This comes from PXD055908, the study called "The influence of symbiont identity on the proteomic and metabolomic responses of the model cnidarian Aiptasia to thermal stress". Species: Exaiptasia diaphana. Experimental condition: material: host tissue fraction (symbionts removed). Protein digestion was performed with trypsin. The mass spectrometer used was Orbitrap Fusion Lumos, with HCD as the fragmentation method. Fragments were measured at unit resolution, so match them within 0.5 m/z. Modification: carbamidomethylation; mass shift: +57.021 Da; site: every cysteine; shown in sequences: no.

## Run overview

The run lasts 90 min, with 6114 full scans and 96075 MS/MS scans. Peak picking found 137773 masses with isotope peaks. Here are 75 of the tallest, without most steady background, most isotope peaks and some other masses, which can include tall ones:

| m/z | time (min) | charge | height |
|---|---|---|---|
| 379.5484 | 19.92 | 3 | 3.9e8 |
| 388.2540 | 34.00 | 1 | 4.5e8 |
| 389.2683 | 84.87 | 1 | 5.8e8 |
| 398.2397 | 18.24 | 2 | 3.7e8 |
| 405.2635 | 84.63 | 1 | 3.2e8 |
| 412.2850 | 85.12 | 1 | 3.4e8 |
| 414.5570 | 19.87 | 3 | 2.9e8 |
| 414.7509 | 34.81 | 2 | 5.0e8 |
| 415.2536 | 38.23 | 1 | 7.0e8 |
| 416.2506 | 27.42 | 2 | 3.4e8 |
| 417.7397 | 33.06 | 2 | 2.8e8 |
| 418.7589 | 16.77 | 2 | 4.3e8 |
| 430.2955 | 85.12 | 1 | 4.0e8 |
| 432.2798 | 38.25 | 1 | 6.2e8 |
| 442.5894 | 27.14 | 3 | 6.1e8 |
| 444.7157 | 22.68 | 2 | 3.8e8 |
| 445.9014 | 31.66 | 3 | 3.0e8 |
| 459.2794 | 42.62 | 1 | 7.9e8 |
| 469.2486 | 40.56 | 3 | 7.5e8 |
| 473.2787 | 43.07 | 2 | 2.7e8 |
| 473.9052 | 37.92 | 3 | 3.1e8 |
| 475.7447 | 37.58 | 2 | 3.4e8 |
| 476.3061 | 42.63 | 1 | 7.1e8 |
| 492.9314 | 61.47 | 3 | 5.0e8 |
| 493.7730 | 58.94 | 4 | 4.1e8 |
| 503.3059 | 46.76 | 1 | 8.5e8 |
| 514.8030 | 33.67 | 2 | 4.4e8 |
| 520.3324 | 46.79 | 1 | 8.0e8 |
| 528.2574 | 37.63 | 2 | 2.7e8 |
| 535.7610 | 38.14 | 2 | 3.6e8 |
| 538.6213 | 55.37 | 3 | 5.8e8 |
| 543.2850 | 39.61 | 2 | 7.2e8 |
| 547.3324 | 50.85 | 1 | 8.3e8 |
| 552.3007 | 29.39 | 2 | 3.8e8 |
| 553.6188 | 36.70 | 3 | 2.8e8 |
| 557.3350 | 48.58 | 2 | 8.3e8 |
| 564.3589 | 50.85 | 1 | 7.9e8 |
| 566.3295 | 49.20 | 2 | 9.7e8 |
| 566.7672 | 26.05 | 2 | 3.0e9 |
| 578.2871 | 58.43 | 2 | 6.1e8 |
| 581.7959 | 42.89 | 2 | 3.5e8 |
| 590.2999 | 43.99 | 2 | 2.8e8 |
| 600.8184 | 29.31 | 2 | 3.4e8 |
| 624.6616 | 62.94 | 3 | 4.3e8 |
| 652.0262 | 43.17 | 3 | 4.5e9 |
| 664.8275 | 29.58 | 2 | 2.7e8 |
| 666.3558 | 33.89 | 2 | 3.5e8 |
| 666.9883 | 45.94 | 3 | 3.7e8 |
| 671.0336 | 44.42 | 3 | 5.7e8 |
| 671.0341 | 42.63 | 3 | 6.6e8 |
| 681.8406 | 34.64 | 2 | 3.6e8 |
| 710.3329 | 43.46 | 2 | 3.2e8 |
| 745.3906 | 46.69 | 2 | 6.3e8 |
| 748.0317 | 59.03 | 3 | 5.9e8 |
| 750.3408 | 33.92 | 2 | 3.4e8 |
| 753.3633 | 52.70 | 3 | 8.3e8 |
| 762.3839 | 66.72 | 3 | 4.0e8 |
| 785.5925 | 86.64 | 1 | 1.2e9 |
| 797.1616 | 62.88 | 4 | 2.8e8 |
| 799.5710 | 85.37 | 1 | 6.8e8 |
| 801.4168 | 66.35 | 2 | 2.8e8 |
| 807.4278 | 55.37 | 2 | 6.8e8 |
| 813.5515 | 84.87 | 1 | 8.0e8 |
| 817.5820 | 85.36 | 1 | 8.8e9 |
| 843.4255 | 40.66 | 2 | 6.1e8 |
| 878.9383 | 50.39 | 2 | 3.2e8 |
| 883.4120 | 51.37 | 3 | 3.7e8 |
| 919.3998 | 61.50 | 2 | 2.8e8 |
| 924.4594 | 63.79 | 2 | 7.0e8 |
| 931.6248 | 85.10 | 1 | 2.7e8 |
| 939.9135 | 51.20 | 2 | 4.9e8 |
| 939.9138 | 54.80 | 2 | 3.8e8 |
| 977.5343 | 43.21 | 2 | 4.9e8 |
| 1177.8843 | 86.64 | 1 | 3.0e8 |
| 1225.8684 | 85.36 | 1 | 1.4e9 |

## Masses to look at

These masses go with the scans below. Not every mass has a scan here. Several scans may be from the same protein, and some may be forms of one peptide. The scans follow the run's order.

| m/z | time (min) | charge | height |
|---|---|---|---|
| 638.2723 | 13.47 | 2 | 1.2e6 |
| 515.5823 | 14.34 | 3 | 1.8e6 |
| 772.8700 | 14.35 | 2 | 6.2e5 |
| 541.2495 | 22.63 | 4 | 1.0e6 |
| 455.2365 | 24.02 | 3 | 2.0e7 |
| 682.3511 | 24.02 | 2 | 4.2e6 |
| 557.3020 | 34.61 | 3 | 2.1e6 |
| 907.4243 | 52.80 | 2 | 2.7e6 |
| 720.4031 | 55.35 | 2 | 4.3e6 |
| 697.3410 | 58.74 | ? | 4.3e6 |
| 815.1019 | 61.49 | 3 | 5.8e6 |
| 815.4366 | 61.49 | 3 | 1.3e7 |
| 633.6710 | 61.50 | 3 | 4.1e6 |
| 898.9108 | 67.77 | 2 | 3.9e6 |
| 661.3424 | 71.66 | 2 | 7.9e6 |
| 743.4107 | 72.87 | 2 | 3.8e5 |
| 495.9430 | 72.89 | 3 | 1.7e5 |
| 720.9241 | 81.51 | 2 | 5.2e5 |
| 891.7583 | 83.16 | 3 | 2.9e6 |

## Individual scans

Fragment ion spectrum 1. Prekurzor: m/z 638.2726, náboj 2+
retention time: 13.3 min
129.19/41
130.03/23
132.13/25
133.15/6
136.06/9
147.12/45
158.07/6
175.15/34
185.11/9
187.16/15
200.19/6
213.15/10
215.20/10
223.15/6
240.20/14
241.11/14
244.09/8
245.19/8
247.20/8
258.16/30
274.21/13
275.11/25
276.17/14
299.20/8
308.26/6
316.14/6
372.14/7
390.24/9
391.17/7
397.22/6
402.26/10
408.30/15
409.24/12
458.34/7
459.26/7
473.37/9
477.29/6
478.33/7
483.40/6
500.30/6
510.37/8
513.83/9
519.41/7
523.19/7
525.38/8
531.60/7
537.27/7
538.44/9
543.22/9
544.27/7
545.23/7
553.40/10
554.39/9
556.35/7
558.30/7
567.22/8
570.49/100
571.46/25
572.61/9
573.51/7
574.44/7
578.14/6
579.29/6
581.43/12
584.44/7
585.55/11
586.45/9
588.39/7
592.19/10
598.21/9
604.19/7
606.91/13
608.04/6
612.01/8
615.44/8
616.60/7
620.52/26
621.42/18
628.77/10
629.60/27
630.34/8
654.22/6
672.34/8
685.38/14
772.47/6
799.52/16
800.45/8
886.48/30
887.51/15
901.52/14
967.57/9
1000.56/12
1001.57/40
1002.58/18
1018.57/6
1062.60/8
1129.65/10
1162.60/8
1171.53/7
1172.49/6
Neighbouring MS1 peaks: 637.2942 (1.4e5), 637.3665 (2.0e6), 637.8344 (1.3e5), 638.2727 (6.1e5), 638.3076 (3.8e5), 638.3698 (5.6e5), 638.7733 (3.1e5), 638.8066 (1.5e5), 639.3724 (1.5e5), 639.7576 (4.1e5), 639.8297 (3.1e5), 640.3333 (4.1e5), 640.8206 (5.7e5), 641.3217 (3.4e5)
Interpretation: NCDSNDPAQVR
Match probability: 99%
From: MD-2-related lipid-recognition domain-containing protein (A0A913XWG0)
Peaks accounted for:
m/z 158.07: y1-NH3+
m/z 175.15: y1+
m/z 247.20: a2+
m/z 258.16: b2-NH3+
m/z 274.21: y2+
m/z 275.11: b2+
m/z 372.14: b3-H2O+
m/z 390.24: b3+
m/z 402.26: y3+
m/z 473.37: y4+
m/z 477.29: b4+
m/z 553.40: y5-NH3+
m/z 570.49: y5+
m/z 571.46: y5+ 13C
m/z 581.43: y10++
m/z 629.60: parent-H2O++
m/z 685.38: y6+
m/z 799.52: y7+
m/z 800.45: y7+ 13C
m/z 886.48: y8+
m/z 887.51: y8+ 13C
m/z 1001.57: y9+
m/z 1002.58: y9+ 13C

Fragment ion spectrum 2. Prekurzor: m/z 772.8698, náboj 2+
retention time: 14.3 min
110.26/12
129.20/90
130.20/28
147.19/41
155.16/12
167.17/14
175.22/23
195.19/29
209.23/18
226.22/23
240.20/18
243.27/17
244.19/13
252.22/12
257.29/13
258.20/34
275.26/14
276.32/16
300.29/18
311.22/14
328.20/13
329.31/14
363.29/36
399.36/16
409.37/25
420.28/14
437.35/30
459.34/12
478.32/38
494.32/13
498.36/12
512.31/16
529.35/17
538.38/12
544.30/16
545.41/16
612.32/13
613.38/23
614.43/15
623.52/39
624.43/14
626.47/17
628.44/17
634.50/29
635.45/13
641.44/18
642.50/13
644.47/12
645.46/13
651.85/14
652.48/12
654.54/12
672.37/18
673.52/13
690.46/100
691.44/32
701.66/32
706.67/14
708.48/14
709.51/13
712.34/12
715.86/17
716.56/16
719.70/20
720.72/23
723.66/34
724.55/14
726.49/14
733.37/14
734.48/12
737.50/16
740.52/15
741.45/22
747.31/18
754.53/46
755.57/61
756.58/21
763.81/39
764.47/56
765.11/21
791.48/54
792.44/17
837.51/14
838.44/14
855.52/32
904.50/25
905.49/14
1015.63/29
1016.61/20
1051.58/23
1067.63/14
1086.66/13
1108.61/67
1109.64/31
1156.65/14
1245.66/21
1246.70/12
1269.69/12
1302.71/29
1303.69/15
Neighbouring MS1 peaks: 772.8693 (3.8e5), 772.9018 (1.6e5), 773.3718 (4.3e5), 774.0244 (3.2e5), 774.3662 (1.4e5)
Interpretation: NKGHGFITPDDSEK
Match probability: 99%
From: CSD domain-containing protein (A0A913Y8L5)
Peaks accounted for:
m/z 110.26: immonium H
m/z 129.20: y1-H2O+
m/z 147.19: y1+
m/z 226.22: b2-NH3+
m/z 243.27: b2+
m/z 258.20: y2-H2O+
m/z 276.32: y2+
m/z 300.29: b3+
m/z 363.29: y3+
m/z 409.37: a4+
m/z 420.28: b4-NH3+
m/z 437.35: b4+
m/z 478.32: y4+
m/z 494.32: b5+
m/z 613.38: a6+
m/z 623.52: y11++
m/z 641.44: b6+
m/z 672.37: y6-H2O+
m/z 690.46: y6+
m/z 691.44: y6+ 13C
m/z 737.50: b7-NH3+
m/z 754.53: b7+
m/z 763.81: parent-H2O++
m/z 791.48: y7+
m/z 792.44: y7+ 13C
m/z 837.51: b8-H2O+
m/z 855.52: b8+
m/z 904.50: y8+
m/z 905.49: y8+ 13C
m/z 1051.58: y9+
m/z 1067.63: b10+
m/z 1108.61: y10+
m/z 1109.64: y10+ 13C
m/z 1245.66: y11+
m/z 1246.70: y11+ 13C
m/z 1269.69: b12+
m/z 1302.71: y12+
m/z 1303.69: y12+ 13C

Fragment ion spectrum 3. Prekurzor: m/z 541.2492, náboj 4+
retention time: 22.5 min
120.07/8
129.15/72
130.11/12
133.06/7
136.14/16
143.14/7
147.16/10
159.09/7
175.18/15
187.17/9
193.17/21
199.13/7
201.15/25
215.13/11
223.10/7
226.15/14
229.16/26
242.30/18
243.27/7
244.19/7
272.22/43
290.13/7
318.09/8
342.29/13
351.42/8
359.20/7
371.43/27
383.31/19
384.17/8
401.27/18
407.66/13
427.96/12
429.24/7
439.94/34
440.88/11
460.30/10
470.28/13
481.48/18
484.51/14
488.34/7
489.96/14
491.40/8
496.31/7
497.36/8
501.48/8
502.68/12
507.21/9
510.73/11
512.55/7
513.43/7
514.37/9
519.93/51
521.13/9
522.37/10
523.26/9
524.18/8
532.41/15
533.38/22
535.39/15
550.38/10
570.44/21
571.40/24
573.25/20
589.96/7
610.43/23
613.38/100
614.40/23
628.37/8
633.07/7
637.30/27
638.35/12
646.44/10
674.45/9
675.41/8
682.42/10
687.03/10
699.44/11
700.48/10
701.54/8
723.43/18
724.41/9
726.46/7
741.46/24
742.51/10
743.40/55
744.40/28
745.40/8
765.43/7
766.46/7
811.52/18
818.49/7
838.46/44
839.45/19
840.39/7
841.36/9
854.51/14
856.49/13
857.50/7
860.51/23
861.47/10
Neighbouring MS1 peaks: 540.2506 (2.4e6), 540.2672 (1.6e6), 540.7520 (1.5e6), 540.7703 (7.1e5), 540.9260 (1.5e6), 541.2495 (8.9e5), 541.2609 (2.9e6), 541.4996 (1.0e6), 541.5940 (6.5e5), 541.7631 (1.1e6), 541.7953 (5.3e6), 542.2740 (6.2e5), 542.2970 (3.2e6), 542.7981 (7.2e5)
Interpretation: none found

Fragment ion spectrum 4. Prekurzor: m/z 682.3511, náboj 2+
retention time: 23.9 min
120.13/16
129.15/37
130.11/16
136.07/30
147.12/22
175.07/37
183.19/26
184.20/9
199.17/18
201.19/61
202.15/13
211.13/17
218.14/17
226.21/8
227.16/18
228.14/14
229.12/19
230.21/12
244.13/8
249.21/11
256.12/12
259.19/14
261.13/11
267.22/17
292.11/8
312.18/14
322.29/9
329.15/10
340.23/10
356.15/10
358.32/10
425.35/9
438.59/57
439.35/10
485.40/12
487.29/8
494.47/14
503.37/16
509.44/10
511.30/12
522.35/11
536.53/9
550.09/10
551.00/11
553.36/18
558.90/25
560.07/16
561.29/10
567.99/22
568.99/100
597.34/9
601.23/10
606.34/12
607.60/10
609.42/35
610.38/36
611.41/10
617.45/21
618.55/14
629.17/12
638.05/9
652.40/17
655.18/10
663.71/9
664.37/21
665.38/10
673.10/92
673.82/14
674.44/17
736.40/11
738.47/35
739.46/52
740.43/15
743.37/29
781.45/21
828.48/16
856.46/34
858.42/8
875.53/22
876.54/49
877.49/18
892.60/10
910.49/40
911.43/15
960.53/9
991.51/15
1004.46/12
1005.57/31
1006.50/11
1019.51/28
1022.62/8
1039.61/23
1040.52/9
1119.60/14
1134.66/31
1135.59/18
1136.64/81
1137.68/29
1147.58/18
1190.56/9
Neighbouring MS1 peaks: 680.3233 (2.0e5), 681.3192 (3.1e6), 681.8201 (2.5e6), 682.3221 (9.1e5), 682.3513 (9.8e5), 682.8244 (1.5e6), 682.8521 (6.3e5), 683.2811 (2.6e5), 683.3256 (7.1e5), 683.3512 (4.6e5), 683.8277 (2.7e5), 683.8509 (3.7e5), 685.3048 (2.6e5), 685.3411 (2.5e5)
Interpretation: GAVPEEEVQIHR
Match probability: 99%
From: Small ribosomal subunit protein uS10 (A0A913Y6D3)
Peaks accounted for:
m/z 129.15: b2+
m/z 175.07: y1+
m/z 312.18: y2+
m/z 425.35: y3+
m/z 553.36: y4+
m/z 568.99: y9++
m/z 652.40: y5+
m/z 673.10: parent-H2O++
m/z 781.45: y6+
m/z 910.49: y7+
m/z 911.43: y7+ 13C
m/z 1039.61: y8+
m/z 1040.52: y8+ 13C
m/z 1119.60: y9-NH3+
m/z 1136.64: y9+
m/z 1137.68: y9+ 13C

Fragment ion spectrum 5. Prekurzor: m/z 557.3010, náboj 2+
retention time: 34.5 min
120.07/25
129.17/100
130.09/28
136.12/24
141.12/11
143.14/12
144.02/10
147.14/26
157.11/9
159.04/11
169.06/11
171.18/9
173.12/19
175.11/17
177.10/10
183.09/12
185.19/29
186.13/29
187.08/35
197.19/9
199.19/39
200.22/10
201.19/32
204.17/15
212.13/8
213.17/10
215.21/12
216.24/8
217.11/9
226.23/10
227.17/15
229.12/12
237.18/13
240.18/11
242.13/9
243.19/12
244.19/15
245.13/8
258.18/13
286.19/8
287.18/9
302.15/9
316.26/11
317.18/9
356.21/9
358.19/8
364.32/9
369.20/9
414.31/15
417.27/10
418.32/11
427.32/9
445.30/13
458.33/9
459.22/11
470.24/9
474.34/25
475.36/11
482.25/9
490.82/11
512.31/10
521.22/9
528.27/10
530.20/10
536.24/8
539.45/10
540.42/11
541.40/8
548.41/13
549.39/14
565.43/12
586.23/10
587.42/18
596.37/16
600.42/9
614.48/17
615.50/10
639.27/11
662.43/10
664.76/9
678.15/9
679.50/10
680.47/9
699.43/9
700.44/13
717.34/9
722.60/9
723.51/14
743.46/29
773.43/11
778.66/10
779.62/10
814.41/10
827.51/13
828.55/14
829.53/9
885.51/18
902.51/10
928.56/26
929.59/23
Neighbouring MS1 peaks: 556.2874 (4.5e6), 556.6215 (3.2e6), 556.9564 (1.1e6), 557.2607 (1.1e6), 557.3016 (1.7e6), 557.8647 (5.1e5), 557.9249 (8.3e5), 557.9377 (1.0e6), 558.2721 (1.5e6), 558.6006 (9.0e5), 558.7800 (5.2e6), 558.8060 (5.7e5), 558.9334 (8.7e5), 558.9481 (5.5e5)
Interpretation: GKTFDFTLGK
Match probability: 99%
From: peptidylprolyl isomerase (A0A913WUZ7)
Peaks accounted for:
m/z 120.07: immonium F
m/z 129.17: y1-H2O+
m/z 147.14: y1+
m/z 169.06: b2-NH3+
m/z 186.13: b2+
m/z 187.08: y2-NH3+
m/z 204.17: y2+
m/z 287.18: b3+
m/z 417.27: b4-NH3+
m/z 418.32: y4+
m/z 549.39: b5+
m/z 565.43: y5+
m/z 827.51: y7+
m/z 928.56: y8+

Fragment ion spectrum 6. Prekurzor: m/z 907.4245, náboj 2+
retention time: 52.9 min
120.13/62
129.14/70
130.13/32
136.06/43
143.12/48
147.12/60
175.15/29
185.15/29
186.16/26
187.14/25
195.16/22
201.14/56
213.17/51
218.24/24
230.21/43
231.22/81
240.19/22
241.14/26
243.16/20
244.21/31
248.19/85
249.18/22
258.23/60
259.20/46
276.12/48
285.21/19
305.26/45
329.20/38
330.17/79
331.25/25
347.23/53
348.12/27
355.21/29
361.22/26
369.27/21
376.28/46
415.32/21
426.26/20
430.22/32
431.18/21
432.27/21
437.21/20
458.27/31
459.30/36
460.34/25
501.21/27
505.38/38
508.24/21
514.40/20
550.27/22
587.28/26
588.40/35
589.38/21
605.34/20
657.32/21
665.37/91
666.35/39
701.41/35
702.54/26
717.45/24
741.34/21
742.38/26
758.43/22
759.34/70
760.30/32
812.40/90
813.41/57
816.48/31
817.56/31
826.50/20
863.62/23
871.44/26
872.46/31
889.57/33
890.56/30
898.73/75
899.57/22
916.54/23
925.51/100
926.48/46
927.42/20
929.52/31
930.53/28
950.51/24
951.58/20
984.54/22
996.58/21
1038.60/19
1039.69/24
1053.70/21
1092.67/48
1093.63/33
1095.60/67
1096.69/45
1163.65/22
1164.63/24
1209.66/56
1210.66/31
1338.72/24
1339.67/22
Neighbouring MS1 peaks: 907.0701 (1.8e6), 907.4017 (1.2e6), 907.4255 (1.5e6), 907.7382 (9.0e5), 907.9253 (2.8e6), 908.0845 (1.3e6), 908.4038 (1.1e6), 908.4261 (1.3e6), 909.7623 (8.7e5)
Interpretation: QFAEENGLLFCEASAK
Match probability: 99%
From: Ras-related protein Rab-14 (E7BTP8)
Peaks accounted for:
m/z 120.13: immonium F
m/z 129.14: y1-H2O+
m/z 147.12: y1+
m/z 218.24: y2+
m/z 248.19: a2+
m/z 258.23: b2-H2O+
m/z 276.12: b2+
m/z 305.26: y3+
m/z 329.20: b3-H2O+
m/z 330.17: b3-NH3+
m/z 347.23: b3+
m/z 376.28: y4+
m/z 458.27: b4-H2O+
m/z 505.38: y5+
m/z 587.28: b5-H2O+
m/z 605.34: b5+
m/z 665.37: y6+
m/z 666.35: y6+ 13C
m/z 701.41: b6-H2O+
m/z 758.43: b7-H2O+
m/z 759.34: b7-NH3+
m/z 760.30: b7-NH3+ 13C
m/z 812.40: y7+
m/z 813.41: y7+ 13C
m/z 871.44: b8-H2O+
m/z 889.57: b8+
m/z 898.73: parent-H2O++
m/z 925.51: y8+
m/z 926.48: y8+ 13C
m/z 984.54: b9-H2O+
m/z 1038.60: y9+
m/z 1095.60: y10+
m/z 1096.69: y10+ 13C
m/z 1209.66: y11+
m/z 1210.66: y11+ 13C
m/z 1338.72: y12+
m/z 1339.67: y12+ 13C

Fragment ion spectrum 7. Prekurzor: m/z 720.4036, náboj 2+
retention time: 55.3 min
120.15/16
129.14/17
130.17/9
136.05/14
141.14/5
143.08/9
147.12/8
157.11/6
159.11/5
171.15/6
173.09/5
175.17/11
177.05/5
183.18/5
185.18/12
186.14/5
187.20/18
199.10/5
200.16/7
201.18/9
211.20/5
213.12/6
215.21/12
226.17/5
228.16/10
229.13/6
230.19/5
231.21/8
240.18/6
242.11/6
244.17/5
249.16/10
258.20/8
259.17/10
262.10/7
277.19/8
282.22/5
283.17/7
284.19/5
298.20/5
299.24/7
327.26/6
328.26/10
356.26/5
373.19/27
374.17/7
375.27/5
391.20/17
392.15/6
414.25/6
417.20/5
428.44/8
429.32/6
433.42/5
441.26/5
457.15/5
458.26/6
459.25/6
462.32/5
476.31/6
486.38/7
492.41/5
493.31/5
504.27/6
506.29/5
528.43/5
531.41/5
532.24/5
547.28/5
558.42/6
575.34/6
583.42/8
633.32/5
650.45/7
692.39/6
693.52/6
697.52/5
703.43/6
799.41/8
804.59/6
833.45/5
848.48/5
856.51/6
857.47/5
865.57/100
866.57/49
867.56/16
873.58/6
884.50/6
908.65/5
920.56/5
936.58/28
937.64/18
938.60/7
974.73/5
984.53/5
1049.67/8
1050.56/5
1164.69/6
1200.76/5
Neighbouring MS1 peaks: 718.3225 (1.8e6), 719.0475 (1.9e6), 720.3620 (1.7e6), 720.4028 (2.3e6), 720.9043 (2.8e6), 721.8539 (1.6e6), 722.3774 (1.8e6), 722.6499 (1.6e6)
Interpretation: EFNLAPANPIVVR
Match probability: 99%
From: MD-2-related lipid-recognition domain-containing protein (A0A913XWG0)
Peaks accounted for:
m/z 120.15: immonium F
m/z 157.11: y1-H2O+
m/z 175.17: y1+
m/z 249.16: a2+
m/z 259.17: b2-H2O+
m/z 277.19: b2+
m/z 356.26: y3-NH3+
m/z 373.19: b3-H2O+ or y3+
m/z 391.20: b3+
m/z 392.15: b3+ 13C
m/z 476.31: a4+
m/z 486.38: y4+
m/z 504.27: b4+
m/z 547.28: a5+
m/z 575.34: b5+
m/z 583.42: y5+
m/z 697.52: y6+
m/z 857.47: b8+
m/z 865.57: y8+
m/z 866.57: y8+ 13C
m/z 936.58: y9+
m/z 937.64: y9+ 13C
m/z 1049.67: y10+

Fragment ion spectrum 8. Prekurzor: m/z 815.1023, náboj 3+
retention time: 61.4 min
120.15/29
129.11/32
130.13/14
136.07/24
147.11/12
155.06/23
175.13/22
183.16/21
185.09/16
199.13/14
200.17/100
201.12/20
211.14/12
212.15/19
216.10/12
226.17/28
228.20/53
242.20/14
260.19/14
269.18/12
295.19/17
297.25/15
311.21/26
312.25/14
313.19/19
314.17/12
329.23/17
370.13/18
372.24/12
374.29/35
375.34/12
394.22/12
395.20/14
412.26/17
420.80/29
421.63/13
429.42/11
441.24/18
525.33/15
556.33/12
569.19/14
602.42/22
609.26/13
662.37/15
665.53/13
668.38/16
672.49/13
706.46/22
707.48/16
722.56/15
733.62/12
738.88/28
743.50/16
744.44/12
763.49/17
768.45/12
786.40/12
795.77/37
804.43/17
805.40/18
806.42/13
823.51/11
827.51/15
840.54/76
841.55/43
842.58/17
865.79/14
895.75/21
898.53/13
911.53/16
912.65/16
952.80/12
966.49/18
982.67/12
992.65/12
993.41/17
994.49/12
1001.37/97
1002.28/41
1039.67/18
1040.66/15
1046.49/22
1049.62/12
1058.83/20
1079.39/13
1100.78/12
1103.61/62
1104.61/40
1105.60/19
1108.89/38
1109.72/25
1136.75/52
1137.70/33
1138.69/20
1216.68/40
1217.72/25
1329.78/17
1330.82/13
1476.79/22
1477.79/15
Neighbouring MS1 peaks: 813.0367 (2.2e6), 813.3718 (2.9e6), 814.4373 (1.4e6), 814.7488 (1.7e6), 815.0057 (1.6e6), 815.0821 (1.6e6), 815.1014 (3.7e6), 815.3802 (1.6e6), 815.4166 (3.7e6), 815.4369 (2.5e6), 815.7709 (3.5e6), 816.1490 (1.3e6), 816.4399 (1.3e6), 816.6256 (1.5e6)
Interpretation: NLTNPNTVIFLIGNKSDLDAQR
Match probability: 99%
From: Ras-related protein Rab-14 (E7BTP8)
Peaks accounted for:
m/z 120.15: immonium F
m/z 175.13: y1+
m/z 200.17: a2+
m/z 211.14: b2-NH3+
m/z 228.20: b2+
m/z 311.21: b3-H2O+
m/z 329.23: b3+
m/z 374.29: y3+
m/z 375.34: y3+ 13C
m/z 602.42: y5+
m/z 609.26: y11++
m/z 665.53: y12++
m/z 738.88: y13++
m/z 786.40: y7-H2O+ or y14-H2O++
m/z 795.77: y14++
m/z 804.43: y7+
m/z 895.75: y16++
m/z 952.80: y17++
m/z 1001.37: y18++
m/z 1046.49: y9+
m/z 1103.61: y10+
m/z 1104.61: y10+ 13C
m/z 1108.89: y20++
m/z 1216.68: y11+
m/z 1217.72: y11+ 13C
m/z 1329.78: y12+
m/z 1330.82: y12+ 13C
m/z 1476.79: y13+
m/z 1477.79: y13+ 13C

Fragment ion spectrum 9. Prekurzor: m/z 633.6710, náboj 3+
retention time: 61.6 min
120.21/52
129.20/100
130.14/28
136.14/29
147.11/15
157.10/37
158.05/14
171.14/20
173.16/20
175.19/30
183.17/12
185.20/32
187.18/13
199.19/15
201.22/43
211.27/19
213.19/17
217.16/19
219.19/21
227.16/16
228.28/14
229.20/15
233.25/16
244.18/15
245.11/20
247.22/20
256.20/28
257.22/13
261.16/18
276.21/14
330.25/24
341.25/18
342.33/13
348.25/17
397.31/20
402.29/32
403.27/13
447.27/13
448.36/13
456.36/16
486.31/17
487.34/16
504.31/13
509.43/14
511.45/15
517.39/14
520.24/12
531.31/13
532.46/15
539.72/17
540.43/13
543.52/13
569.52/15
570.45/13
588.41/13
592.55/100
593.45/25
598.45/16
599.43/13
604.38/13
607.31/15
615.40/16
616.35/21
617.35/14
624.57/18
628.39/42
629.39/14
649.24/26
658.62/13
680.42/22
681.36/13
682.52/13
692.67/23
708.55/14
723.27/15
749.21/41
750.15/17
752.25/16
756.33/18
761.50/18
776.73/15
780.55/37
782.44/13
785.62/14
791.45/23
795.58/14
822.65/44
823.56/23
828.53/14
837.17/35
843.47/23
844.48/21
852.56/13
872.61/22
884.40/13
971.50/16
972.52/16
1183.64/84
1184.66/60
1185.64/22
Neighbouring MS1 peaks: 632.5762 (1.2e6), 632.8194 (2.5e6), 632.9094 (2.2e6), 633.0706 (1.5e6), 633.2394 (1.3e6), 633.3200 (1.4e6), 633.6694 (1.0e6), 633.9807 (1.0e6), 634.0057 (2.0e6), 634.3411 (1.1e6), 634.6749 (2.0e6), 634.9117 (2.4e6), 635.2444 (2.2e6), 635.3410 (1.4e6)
Interpretation: GVVFLSIPDKYYDNLR
Match probability: 99%
From: 4-hydroxyphenylpyruvate dioxygenase (A0A913X6N7)
Peaks accounted for:
m/z 120.21: immonium F
m/z 129.20: a2+
m/z 136.14: immonium Y
m/z 157.10: b2+
m/z 175.19: y1+
m/z 256.20: b3+
m/z 402.29: y3+
m/z 517.39: y4+
m/z 592.55: y9++
m/z 680.42: y5+
m/z 681.36: y5+ 13C
m/z 749.21: y12++
m/z 822.65: y13++
m/z 843.47: y6+
m/z 971.50: y7+
m/z 1183.64: y9+
m/z 1184.66: y9+ 13C

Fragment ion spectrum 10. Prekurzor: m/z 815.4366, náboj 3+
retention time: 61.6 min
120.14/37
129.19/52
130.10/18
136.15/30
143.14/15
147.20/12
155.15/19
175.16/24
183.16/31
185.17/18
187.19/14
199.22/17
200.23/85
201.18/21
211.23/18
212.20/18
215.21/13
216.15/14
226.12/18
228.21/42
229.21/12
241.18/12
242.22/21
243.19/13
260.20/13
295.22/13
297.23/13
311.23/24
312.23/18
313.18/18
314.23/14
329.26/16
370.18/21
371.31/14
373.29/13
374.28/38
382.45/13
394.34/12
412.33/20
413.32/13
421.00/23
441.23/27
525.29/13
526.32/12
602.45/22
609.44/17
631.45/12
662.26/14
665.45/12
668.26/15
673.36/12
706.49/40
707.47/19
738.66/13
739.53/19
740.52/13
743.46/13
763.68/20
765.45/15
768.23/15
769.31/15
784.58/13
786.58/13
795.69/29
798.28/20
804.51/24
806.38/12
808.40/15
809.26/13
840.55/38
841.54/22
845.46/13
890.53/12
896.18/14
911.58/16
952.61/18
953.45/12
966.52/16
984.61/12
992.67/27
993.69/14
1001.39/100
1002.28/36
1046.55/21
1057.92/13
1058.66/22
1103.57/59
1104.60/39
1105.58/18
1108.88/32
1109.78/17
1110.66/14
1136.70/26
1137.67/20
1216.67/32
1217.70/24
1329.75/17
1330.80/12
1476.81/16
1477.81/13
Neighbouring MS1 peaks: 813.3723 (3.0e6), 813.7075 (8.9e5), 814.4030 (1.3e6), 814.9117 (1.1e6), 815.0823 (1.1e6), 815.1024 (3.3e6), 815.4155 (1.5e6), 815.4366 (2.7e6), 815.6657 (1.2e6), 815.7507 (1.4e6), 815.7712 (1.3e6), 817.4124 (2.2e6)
Interpretation: NLTNPNTVIFLIGNKSDLDAQR with an M+1 precursor
Match probability: 98%
From: Ras-related protein Rab-14 (E7BTP8)
Peaks accounted for:
m/z 120.14: immonium F
m/z 175.16: y1+
m/z 200.23: a2+
m/z 228.21: b2+
m/z 311.23: b3-H2O+
m/z 329.26: b3+
m/z 374.28: y3+
m/z 602.45: y5+
m/z 665.45: y12++
m/z 795.69: y14++
m/z 804.51: y7+
m/z 952.61: y17++
m/z 1001.39: y18++
m/z 1046.55: y9+
m/z 1103.57: y10+
m/z 1104.60: y10+ 13C
m/z 1108.88: y20++
m/z 1216.67: y11+
m/z 1217.70: y11+ 13C
m/z 1329.75: y12+
m/z 1330.80: y12+ 13C
m/z 1476.81: y13+
m/z 1477.81: y13+ 13C

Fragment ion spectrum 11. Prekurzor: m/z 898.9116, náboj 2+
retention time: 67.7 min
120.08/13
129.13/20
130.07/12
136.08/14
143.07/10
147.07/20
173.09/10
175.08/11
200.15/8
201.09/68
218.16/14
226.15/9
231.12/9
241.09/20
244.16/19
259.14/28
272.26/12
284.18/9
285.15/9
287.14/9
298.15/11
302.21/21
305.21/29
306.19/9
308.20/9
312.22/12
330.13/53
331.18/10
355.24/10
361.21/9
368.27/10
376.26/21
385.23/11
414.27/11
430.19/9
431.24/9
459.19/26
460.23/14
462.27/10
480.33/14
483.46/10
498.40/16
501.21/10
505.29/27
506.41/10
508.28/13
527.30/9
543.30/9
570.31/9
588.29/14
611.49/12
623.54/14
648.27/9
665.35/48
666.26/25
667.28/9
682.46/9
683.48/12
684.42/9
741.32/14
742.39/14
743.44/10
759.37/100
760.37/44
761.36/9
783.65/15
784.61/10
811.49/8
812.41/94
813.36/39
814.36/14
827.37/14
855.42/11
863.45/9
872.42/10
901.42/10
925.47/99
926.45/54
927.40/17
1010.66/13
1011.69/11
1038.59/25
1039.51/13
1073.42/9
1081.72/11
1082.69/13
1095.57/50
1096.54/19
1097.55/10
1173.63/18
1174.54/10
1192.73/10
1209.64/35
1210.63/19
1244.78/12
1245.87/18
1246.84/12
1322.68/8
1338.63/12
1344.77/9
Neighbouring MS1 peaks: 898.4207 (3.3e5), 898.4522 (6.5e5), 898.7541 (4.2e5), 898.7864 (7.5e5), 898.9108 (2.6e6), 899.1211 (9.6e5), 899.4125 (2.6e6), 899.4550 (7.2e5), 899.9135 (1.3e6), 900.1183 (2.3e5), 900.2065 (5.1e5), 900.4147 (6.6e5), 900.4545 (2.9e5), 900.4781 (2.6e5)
Relative to scan 6, this peptide measures about 17.03 Da lighter. Recurring here: scan 6's y5+, y6+, y7+, y8+, y9+, y10+, y11+ and y12+. Shifted by that mass: scan 6's b2+ to 259.14, b3+ to 330.13, b5+ to 588.29, b8+ to 872.42.
Interpretation: (-17.03)-QFAEENGLLFCEASAK
Match probability: 99%
From: Ras-related protein Rab-14 (E7BTP8)
Peaks accounted for:
m/z 120.08: immonium F
m/z 129.13: y1-H2O+
m/z 147.07: y1+
m/z 200.15: y2-H2O+
m/z 218.16: y2+
m/z 231.12: a2+
m/z 241.09: b2-H2O+
m/z 259.14: b2+
m/z 302.21: a3+
m/z 305.21: y3+
m/z 312.22: b3-H2O+
m/z 330.13: b3+
m/z 376.26: y4+
m/z 459.19: b4+
m/z 505.29: y5+
m/z 506.41: y5+ 13C
m/z 570.31: b5-H2O+
m/z 588.29: b5+
m/z 648.27: y6-NH3+
m/z 665.35: y6+
m/z 666.26: y6+ 13C
m/z 741.32: b7-H2O+
m/z 759.37: b7+
m/z 760.37: b7+ 13C
m/z 812.41: y7+
m/z 813.36: y7+ 13C
m/z 855.42: b8-NH3+
m/z 872.42: b8+
m/z 925.47: y8+
m/z 926.45: y8+ 13C
m/z 1038.59: y9+
m/z 1039.51: y9+ 13C
m/z 1095.57: y10+
m/z 1096.54: y10+ 13C
m/z 1209.64: y11+
m/z 1210.63: y11+ 13C
m/z 1338.63: y12+

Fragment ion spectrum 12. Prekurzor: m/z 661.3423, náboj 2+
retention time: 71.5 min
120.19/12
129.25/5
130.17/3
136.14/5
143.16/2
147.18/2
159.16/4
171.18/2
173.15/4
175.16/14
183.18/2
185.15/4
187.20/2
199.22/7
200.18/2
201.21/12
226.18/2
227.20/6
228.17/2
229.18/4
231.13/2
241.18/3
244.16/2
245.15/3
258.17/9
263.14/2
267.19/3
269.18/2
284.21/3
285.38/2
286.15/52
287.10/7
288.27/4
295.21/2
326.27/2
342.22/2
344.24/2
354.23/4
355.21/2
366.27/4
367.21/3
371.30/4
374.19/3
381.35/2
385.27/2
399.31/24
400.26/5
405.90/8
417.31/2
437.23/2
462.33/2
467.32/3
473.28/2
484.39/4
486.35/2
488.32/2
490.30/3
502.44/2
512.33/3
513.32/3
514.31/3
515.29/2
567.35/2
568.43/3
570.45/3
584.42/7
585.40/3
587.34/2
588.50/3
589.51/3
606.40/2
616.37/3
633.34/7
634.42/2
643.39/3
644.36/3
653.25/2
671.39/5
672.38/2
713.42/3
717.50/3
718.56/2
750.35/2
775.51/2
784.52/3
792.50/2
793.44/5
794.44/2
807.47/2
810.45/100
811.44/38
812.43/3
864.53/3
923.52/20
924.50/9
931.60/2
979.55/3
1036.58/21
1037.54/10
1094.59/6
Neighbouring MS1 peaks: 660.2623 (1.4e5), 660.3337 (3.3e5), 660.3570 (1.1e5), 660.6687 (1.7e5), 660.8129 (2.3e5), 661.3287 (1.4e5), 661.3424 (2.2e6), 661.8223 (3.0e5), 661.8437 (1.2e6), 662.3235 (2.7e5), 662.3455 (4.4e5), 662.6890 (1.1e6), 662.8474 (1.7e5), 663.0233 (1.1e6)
Interpretation: DGILIPEFFDR
Match probability: 99%
From: Signal peptidase complex subunit 2 (A0A913Y5Q7)
Peaks accounted for:
m/z 120.19: immonium F
m/z 173.15: b2+
m/z 175.16: y1+
m/z 258.17: a3+
m/z 286.15: b3+
m/z 371.30: a4+
m/z 399.31: b4+
m/z 400.26: b4+ 13C
m/z 437.23: y3+
m/z 484.39: a5+
m/z 512.33: b5+
m/z 567.35: y4-NH3+
m/z 584.42: y4+
m/z 585.40: y4+ 13C
m/z 713.42: y5+
m/z 792.50: y6-H2O+
m/z 793.44: y6-NH3+
m/z 794.44: y6-NH3+ 13C
m/z 810.45: y6+
m/z 811.44: y6+ 13C
m/z 923.52: y7+
m/z 924.50: y7+ 13C
m/z 1036.58: y8+
m/z 1037.54: y8+ 13C

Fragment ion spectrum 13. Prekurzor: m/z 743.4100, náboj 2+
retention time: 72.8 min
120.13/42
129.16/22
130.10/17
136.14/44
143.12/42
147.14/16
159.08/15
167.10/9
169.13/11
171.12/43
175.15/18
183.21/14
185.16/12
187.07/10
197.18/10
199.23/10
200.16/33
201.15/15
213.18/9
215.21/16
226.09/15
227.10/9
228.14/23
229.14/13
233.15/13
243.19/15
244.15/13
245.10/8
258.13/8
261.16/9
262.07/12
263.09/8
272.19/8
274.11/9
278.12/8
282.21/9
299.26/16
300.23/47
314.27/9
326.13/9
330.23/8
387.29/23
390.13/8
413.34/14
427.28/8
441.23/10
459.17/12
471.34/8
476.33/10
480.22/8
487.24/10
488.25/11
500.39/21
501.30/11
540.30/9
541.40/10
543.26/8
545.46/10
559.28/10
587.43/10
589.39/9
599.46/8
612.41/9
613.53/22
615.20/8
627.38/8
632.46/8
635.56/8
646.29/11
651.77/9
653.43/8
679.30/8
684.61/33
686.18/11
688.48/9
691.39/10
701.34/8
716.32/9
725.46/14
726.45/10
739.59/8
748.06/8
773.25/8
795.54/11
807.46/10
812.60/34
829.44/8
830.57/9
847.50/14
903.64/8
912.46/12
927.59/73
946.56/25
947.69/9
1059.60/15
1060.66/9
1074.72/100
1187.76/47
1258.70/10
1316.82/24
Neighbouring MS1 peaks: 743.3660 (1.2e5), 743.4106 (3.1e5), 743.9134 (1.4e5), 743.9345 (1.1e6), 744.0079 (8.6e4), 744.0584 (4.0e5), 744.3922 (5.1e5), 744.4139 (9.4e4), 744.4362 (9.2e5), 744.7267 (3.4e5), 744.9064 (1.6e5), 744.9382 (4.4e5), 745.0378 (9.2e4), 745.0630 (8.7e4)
Interpretation: NLAQIVEELETVK
Match probability: 99%
From: Intraflagellar transport protein 57 homolog (A0A913XCQ1)
Peaks accounted for:
m/z 129.16: y1-H2O+
m/z 147.14: y1+
m/z 200.16: a2+
m/z 228.14: b2+
m/z 282.21: b3-NH3+
m/z 299.26: b3+
m/z 330.23: y3-NH3+
m/z 427.28: b4+
m/z 476.33: y4+
m/z 540.30: b5+
m/z 589.39: y5+
m/z 701.34: y6-NH3+
m/z 829.44: y7-H2O+
m/z 847.50: y7+
m/z 946.56: y8+
m/z 947.69: y8+ 13C
m/z 1059.60: y9+
m/z 1060.66: y9+ 13C
m/z 1187.76: y10+
m/z 1258.70: y11+

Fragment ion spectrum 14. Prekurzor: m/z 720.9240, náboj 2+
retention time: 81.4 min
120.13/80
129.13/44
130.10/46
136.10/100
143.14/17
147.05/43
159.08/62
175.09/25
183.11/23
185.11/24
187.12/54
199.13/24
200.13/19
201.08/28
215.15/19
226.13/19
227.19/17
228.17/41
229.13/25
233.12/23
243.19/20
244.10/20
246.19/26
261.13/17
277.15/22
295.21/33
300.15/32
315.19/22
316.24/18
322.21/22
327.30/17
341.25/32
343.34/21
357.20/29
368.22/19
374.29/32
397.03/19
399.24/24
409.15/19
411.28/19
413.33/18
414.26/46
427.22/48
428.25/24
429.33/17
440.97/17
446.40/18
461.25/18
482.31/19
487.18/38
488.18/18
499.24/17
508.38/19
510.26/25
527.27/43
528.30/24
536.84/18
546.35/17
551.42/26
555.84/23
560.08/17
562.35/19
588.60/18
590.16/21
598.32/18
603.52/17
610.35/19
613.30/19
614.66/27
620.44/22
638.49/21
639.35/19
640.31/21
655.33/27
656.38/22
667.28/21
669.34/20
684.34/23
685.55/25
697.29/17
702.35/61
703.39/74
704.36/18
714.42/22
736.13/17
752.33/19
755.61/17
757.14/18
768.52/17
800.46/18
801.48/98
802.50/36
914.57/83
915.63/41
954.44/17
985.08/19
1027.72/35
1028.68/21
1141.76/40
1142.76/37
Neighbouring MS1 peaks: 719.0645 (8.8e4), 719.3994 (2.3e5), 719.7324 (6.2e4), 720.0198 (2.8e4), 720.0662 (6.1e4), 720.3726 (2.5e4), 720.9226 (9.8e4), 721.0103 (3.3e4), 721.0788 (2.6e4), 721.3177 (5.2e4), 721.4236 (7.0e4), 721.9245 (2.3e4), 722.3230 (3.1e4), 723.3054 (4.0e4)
Interpretation: DAINLISNLLQVK
Match probability: 99%
From: protein kinase C (A0A913XFL8)
Peaks accounted for:
m/z 129.13: y1-H2O+
m/z 147.05: y1+
m/z 159.08: a2+
m/z 187.12: b2+
m/z 228.17: y2-H2O+
m/z 246.19: y2+
m/z 300.15: b3+
m/z 357.20: y3-NH3+
m/z 374.29: y3+
m/z 414.26: b4+
m/z 487.18: y4+
m/z 499.24: a5+
m/z 510.26: b5-NH3+
m/z 527.27: b5+
m/z 640.31: b6+
m/z 714.42: y6+
m/z 801.48: y7+
m/z 802.50: y7+ 13C
m/z 914.57: y8+
m/z 915.63: y8+ 13C
m/z 954.44: b9+
m/z 1027.72: y9+
m/z 1028.68: y9+ 13C
m/z 1141.76: y10+

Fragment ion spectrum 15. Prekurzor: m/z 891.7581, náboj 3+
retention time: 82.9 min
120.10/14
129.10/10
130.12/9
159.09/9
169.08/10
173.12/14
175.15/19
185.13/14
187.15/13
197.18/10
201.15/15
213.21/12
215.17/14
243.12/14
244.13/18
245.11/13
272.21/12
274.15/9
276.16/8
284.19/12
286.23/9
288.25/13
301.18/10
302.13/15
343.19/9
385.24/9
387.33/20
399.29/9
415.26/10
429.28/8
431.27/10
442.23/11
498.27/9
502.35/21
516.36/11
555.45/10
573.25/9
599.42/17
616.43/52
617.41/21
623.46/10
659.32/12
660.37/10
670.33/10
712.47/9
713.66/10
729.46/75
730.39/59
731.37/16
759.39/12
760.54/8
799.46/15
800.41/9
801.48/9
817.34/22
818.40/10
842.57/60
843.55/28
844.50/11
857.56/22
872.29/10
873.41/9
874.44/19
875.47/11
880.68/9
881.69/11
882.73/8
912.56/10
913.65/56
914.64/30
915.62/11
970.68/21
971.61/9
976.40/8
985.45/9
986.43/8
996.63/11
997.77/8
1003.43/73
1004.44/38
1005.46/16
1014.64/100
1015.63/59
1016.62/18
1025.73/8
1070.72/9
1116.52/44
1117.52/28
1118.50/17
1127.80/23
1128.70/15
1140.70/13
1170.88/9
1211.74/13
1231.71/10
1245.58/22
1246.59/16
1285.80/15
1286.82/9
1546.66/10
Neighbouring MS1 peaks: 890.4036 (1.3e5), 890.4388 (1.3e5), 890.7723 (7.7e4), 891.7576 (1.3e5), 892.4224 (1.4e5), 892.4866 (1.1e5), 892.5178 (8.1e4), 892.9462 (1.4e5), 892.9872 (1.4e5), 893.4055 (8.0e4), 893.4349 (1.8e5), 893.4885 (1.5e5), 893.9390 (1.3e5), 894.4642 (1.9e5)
Interpretation: HYDQDASGEIEGDEITALLNDVLR
Match probability: 99%
From: EF-hand domain-containing protein (A0A913XKH1)
Peaks accounted for:
m/z 175.15: y1+
m/z 288.25: y2+
m/z 301.18: b2+
m/z 387.33: y3+
m/z 502.35: y4+
m/z 616.43: y5+
m/z 617.41: y5+ 13C
m/z 623.46: b11++
m/z 659.32: b5+
m/z 712.47: y6-NH3+
m/z 729.46: y6+
m/z 817.34: b7+
m/z 818.40: b7+ 13C
m/z 842.57: y7+
m/z 843.55: y7+ 13C
m/z 874.44: b8+
m/z 875.47: b8+ 13C
m/z 913.65: y8+
m/z 914.64: y8+ 13C
m/z 985.45: b9-H2O+
m/z 996.63: y9-H2O+
m/z 997.77: y9-H2O+ 13C
m/z 1003.43: b9+
m/z 1004.44: b9+ 13C
m/z 1014.64: y9+
m/z 1015.63: y9+ 13C
m/z 1116.52: b10+
m/z 1117.52: b10+ 13C
m/z 1127.80: y10+
m/z 1128.70: y10+ 13C
m/z 1245.58: b11+
m/z 1246.59: b11+ 13C
m/z 1546.66: b14+

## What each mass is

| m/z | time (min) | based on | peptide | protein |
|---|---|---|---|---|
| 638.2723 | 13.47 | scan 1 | NCDSNDPAQVR | MD-2-related lipid-recognition domain-containing protein (A0A913XWG0) |
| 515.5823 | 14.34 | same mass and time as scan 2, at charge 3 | NKGHGFITPDDSEK | CSD domain-containing protein (A0A913Y8L5) |
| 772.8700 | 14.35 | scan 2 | NKGHGFITPDDSEK | CSD domain-containing protein (A0A913Y8L5) |
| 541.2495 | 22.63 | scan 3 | unknown | - |
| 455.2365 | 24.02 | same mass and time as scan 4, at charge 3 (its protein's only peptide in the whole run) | GAVPEEEVQIHR | Small ribosomal subunit protein uS10 (A0A913Y6D3) (rests on one peptide) |
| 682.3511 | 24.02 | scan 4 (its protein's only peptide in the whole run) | GAVPEEEVQIHR | Small ribosomal subunit protein uS10 (A0A913Y6D3) (rests on one peptide) |
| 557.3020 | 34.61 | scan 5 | GKTFDFTLGK | peptidylprolyl isomerase (A0A913WUZ7) |
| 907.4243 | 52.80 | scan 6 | QFAEENGLLFCEASAK | Ras-related protein Rab-14 (E7BTP8) |
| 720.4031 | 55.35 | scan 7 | EFNLAPANPIVVR | MD-2-related lipid-recognition domain-containing protein (A0A913XWG0) |
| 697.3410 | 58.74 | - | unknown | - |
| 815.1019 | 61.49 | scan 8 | NLTNPNTVIFLIGNKSDLDAQR | Ras-related protein Rab-14 (E7BTP8) |
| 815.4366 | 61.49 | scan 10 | NLTNPNTVIFLIGNKSDLDAQR with an M+1 precursor | Ras-related protein Rab-14 (E7BTP8) |
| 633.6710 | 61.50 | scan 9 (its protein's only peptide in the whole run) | GVVFLSIPDKYYDNLR | 4-hydroxyphenylpyruvate dioxygenase (A0A913X6N7) (rests on one peptide) |
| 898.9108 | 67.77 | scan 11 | (-17.03)-QFAEENGLLFCEASAK | Ras-related protein Rab-14 (E7BTP8) |
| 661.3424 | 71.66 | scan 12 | DGILIPEFFDR | Signal peptidase complex subunit 2 (A0A913Y5Q7) |
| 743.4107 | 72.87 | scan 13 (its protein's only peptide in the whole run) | NLAQIVEELETVK | Intraflagellar transport protein 57 homolog (A0A913XCQ1) (rests on one peptide) |
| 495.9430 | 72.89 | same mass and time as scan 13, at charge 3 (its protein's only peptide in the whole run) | NLAQIVEELETVK | Intraflagellar transport protein 57 homolog (A0A913XCQ1) (rests on one peptide) |
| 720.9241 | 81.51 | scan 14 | DAINLISNLLQVK | protein kinase C (A0A913XFL8) |
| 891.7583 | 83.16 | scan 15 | HYDQDASGEIEGDEITALLNDVLR | EF-hand domain-containing protein (A0A913XKH1) |

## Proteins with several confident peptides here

- Scans 1 and 7: 2 peptides of MD-2-related lipid-recognition domain-containing protein (A0A913XWG0). These scans cover residues 24-47 of its 165 residues.
- Scans 6, 8, 10 and 11: 2 peptides of Ras-related protein Rab-14 (E7BTP8). These scans cover residues 112-133 and 142-157 of its 217 residues.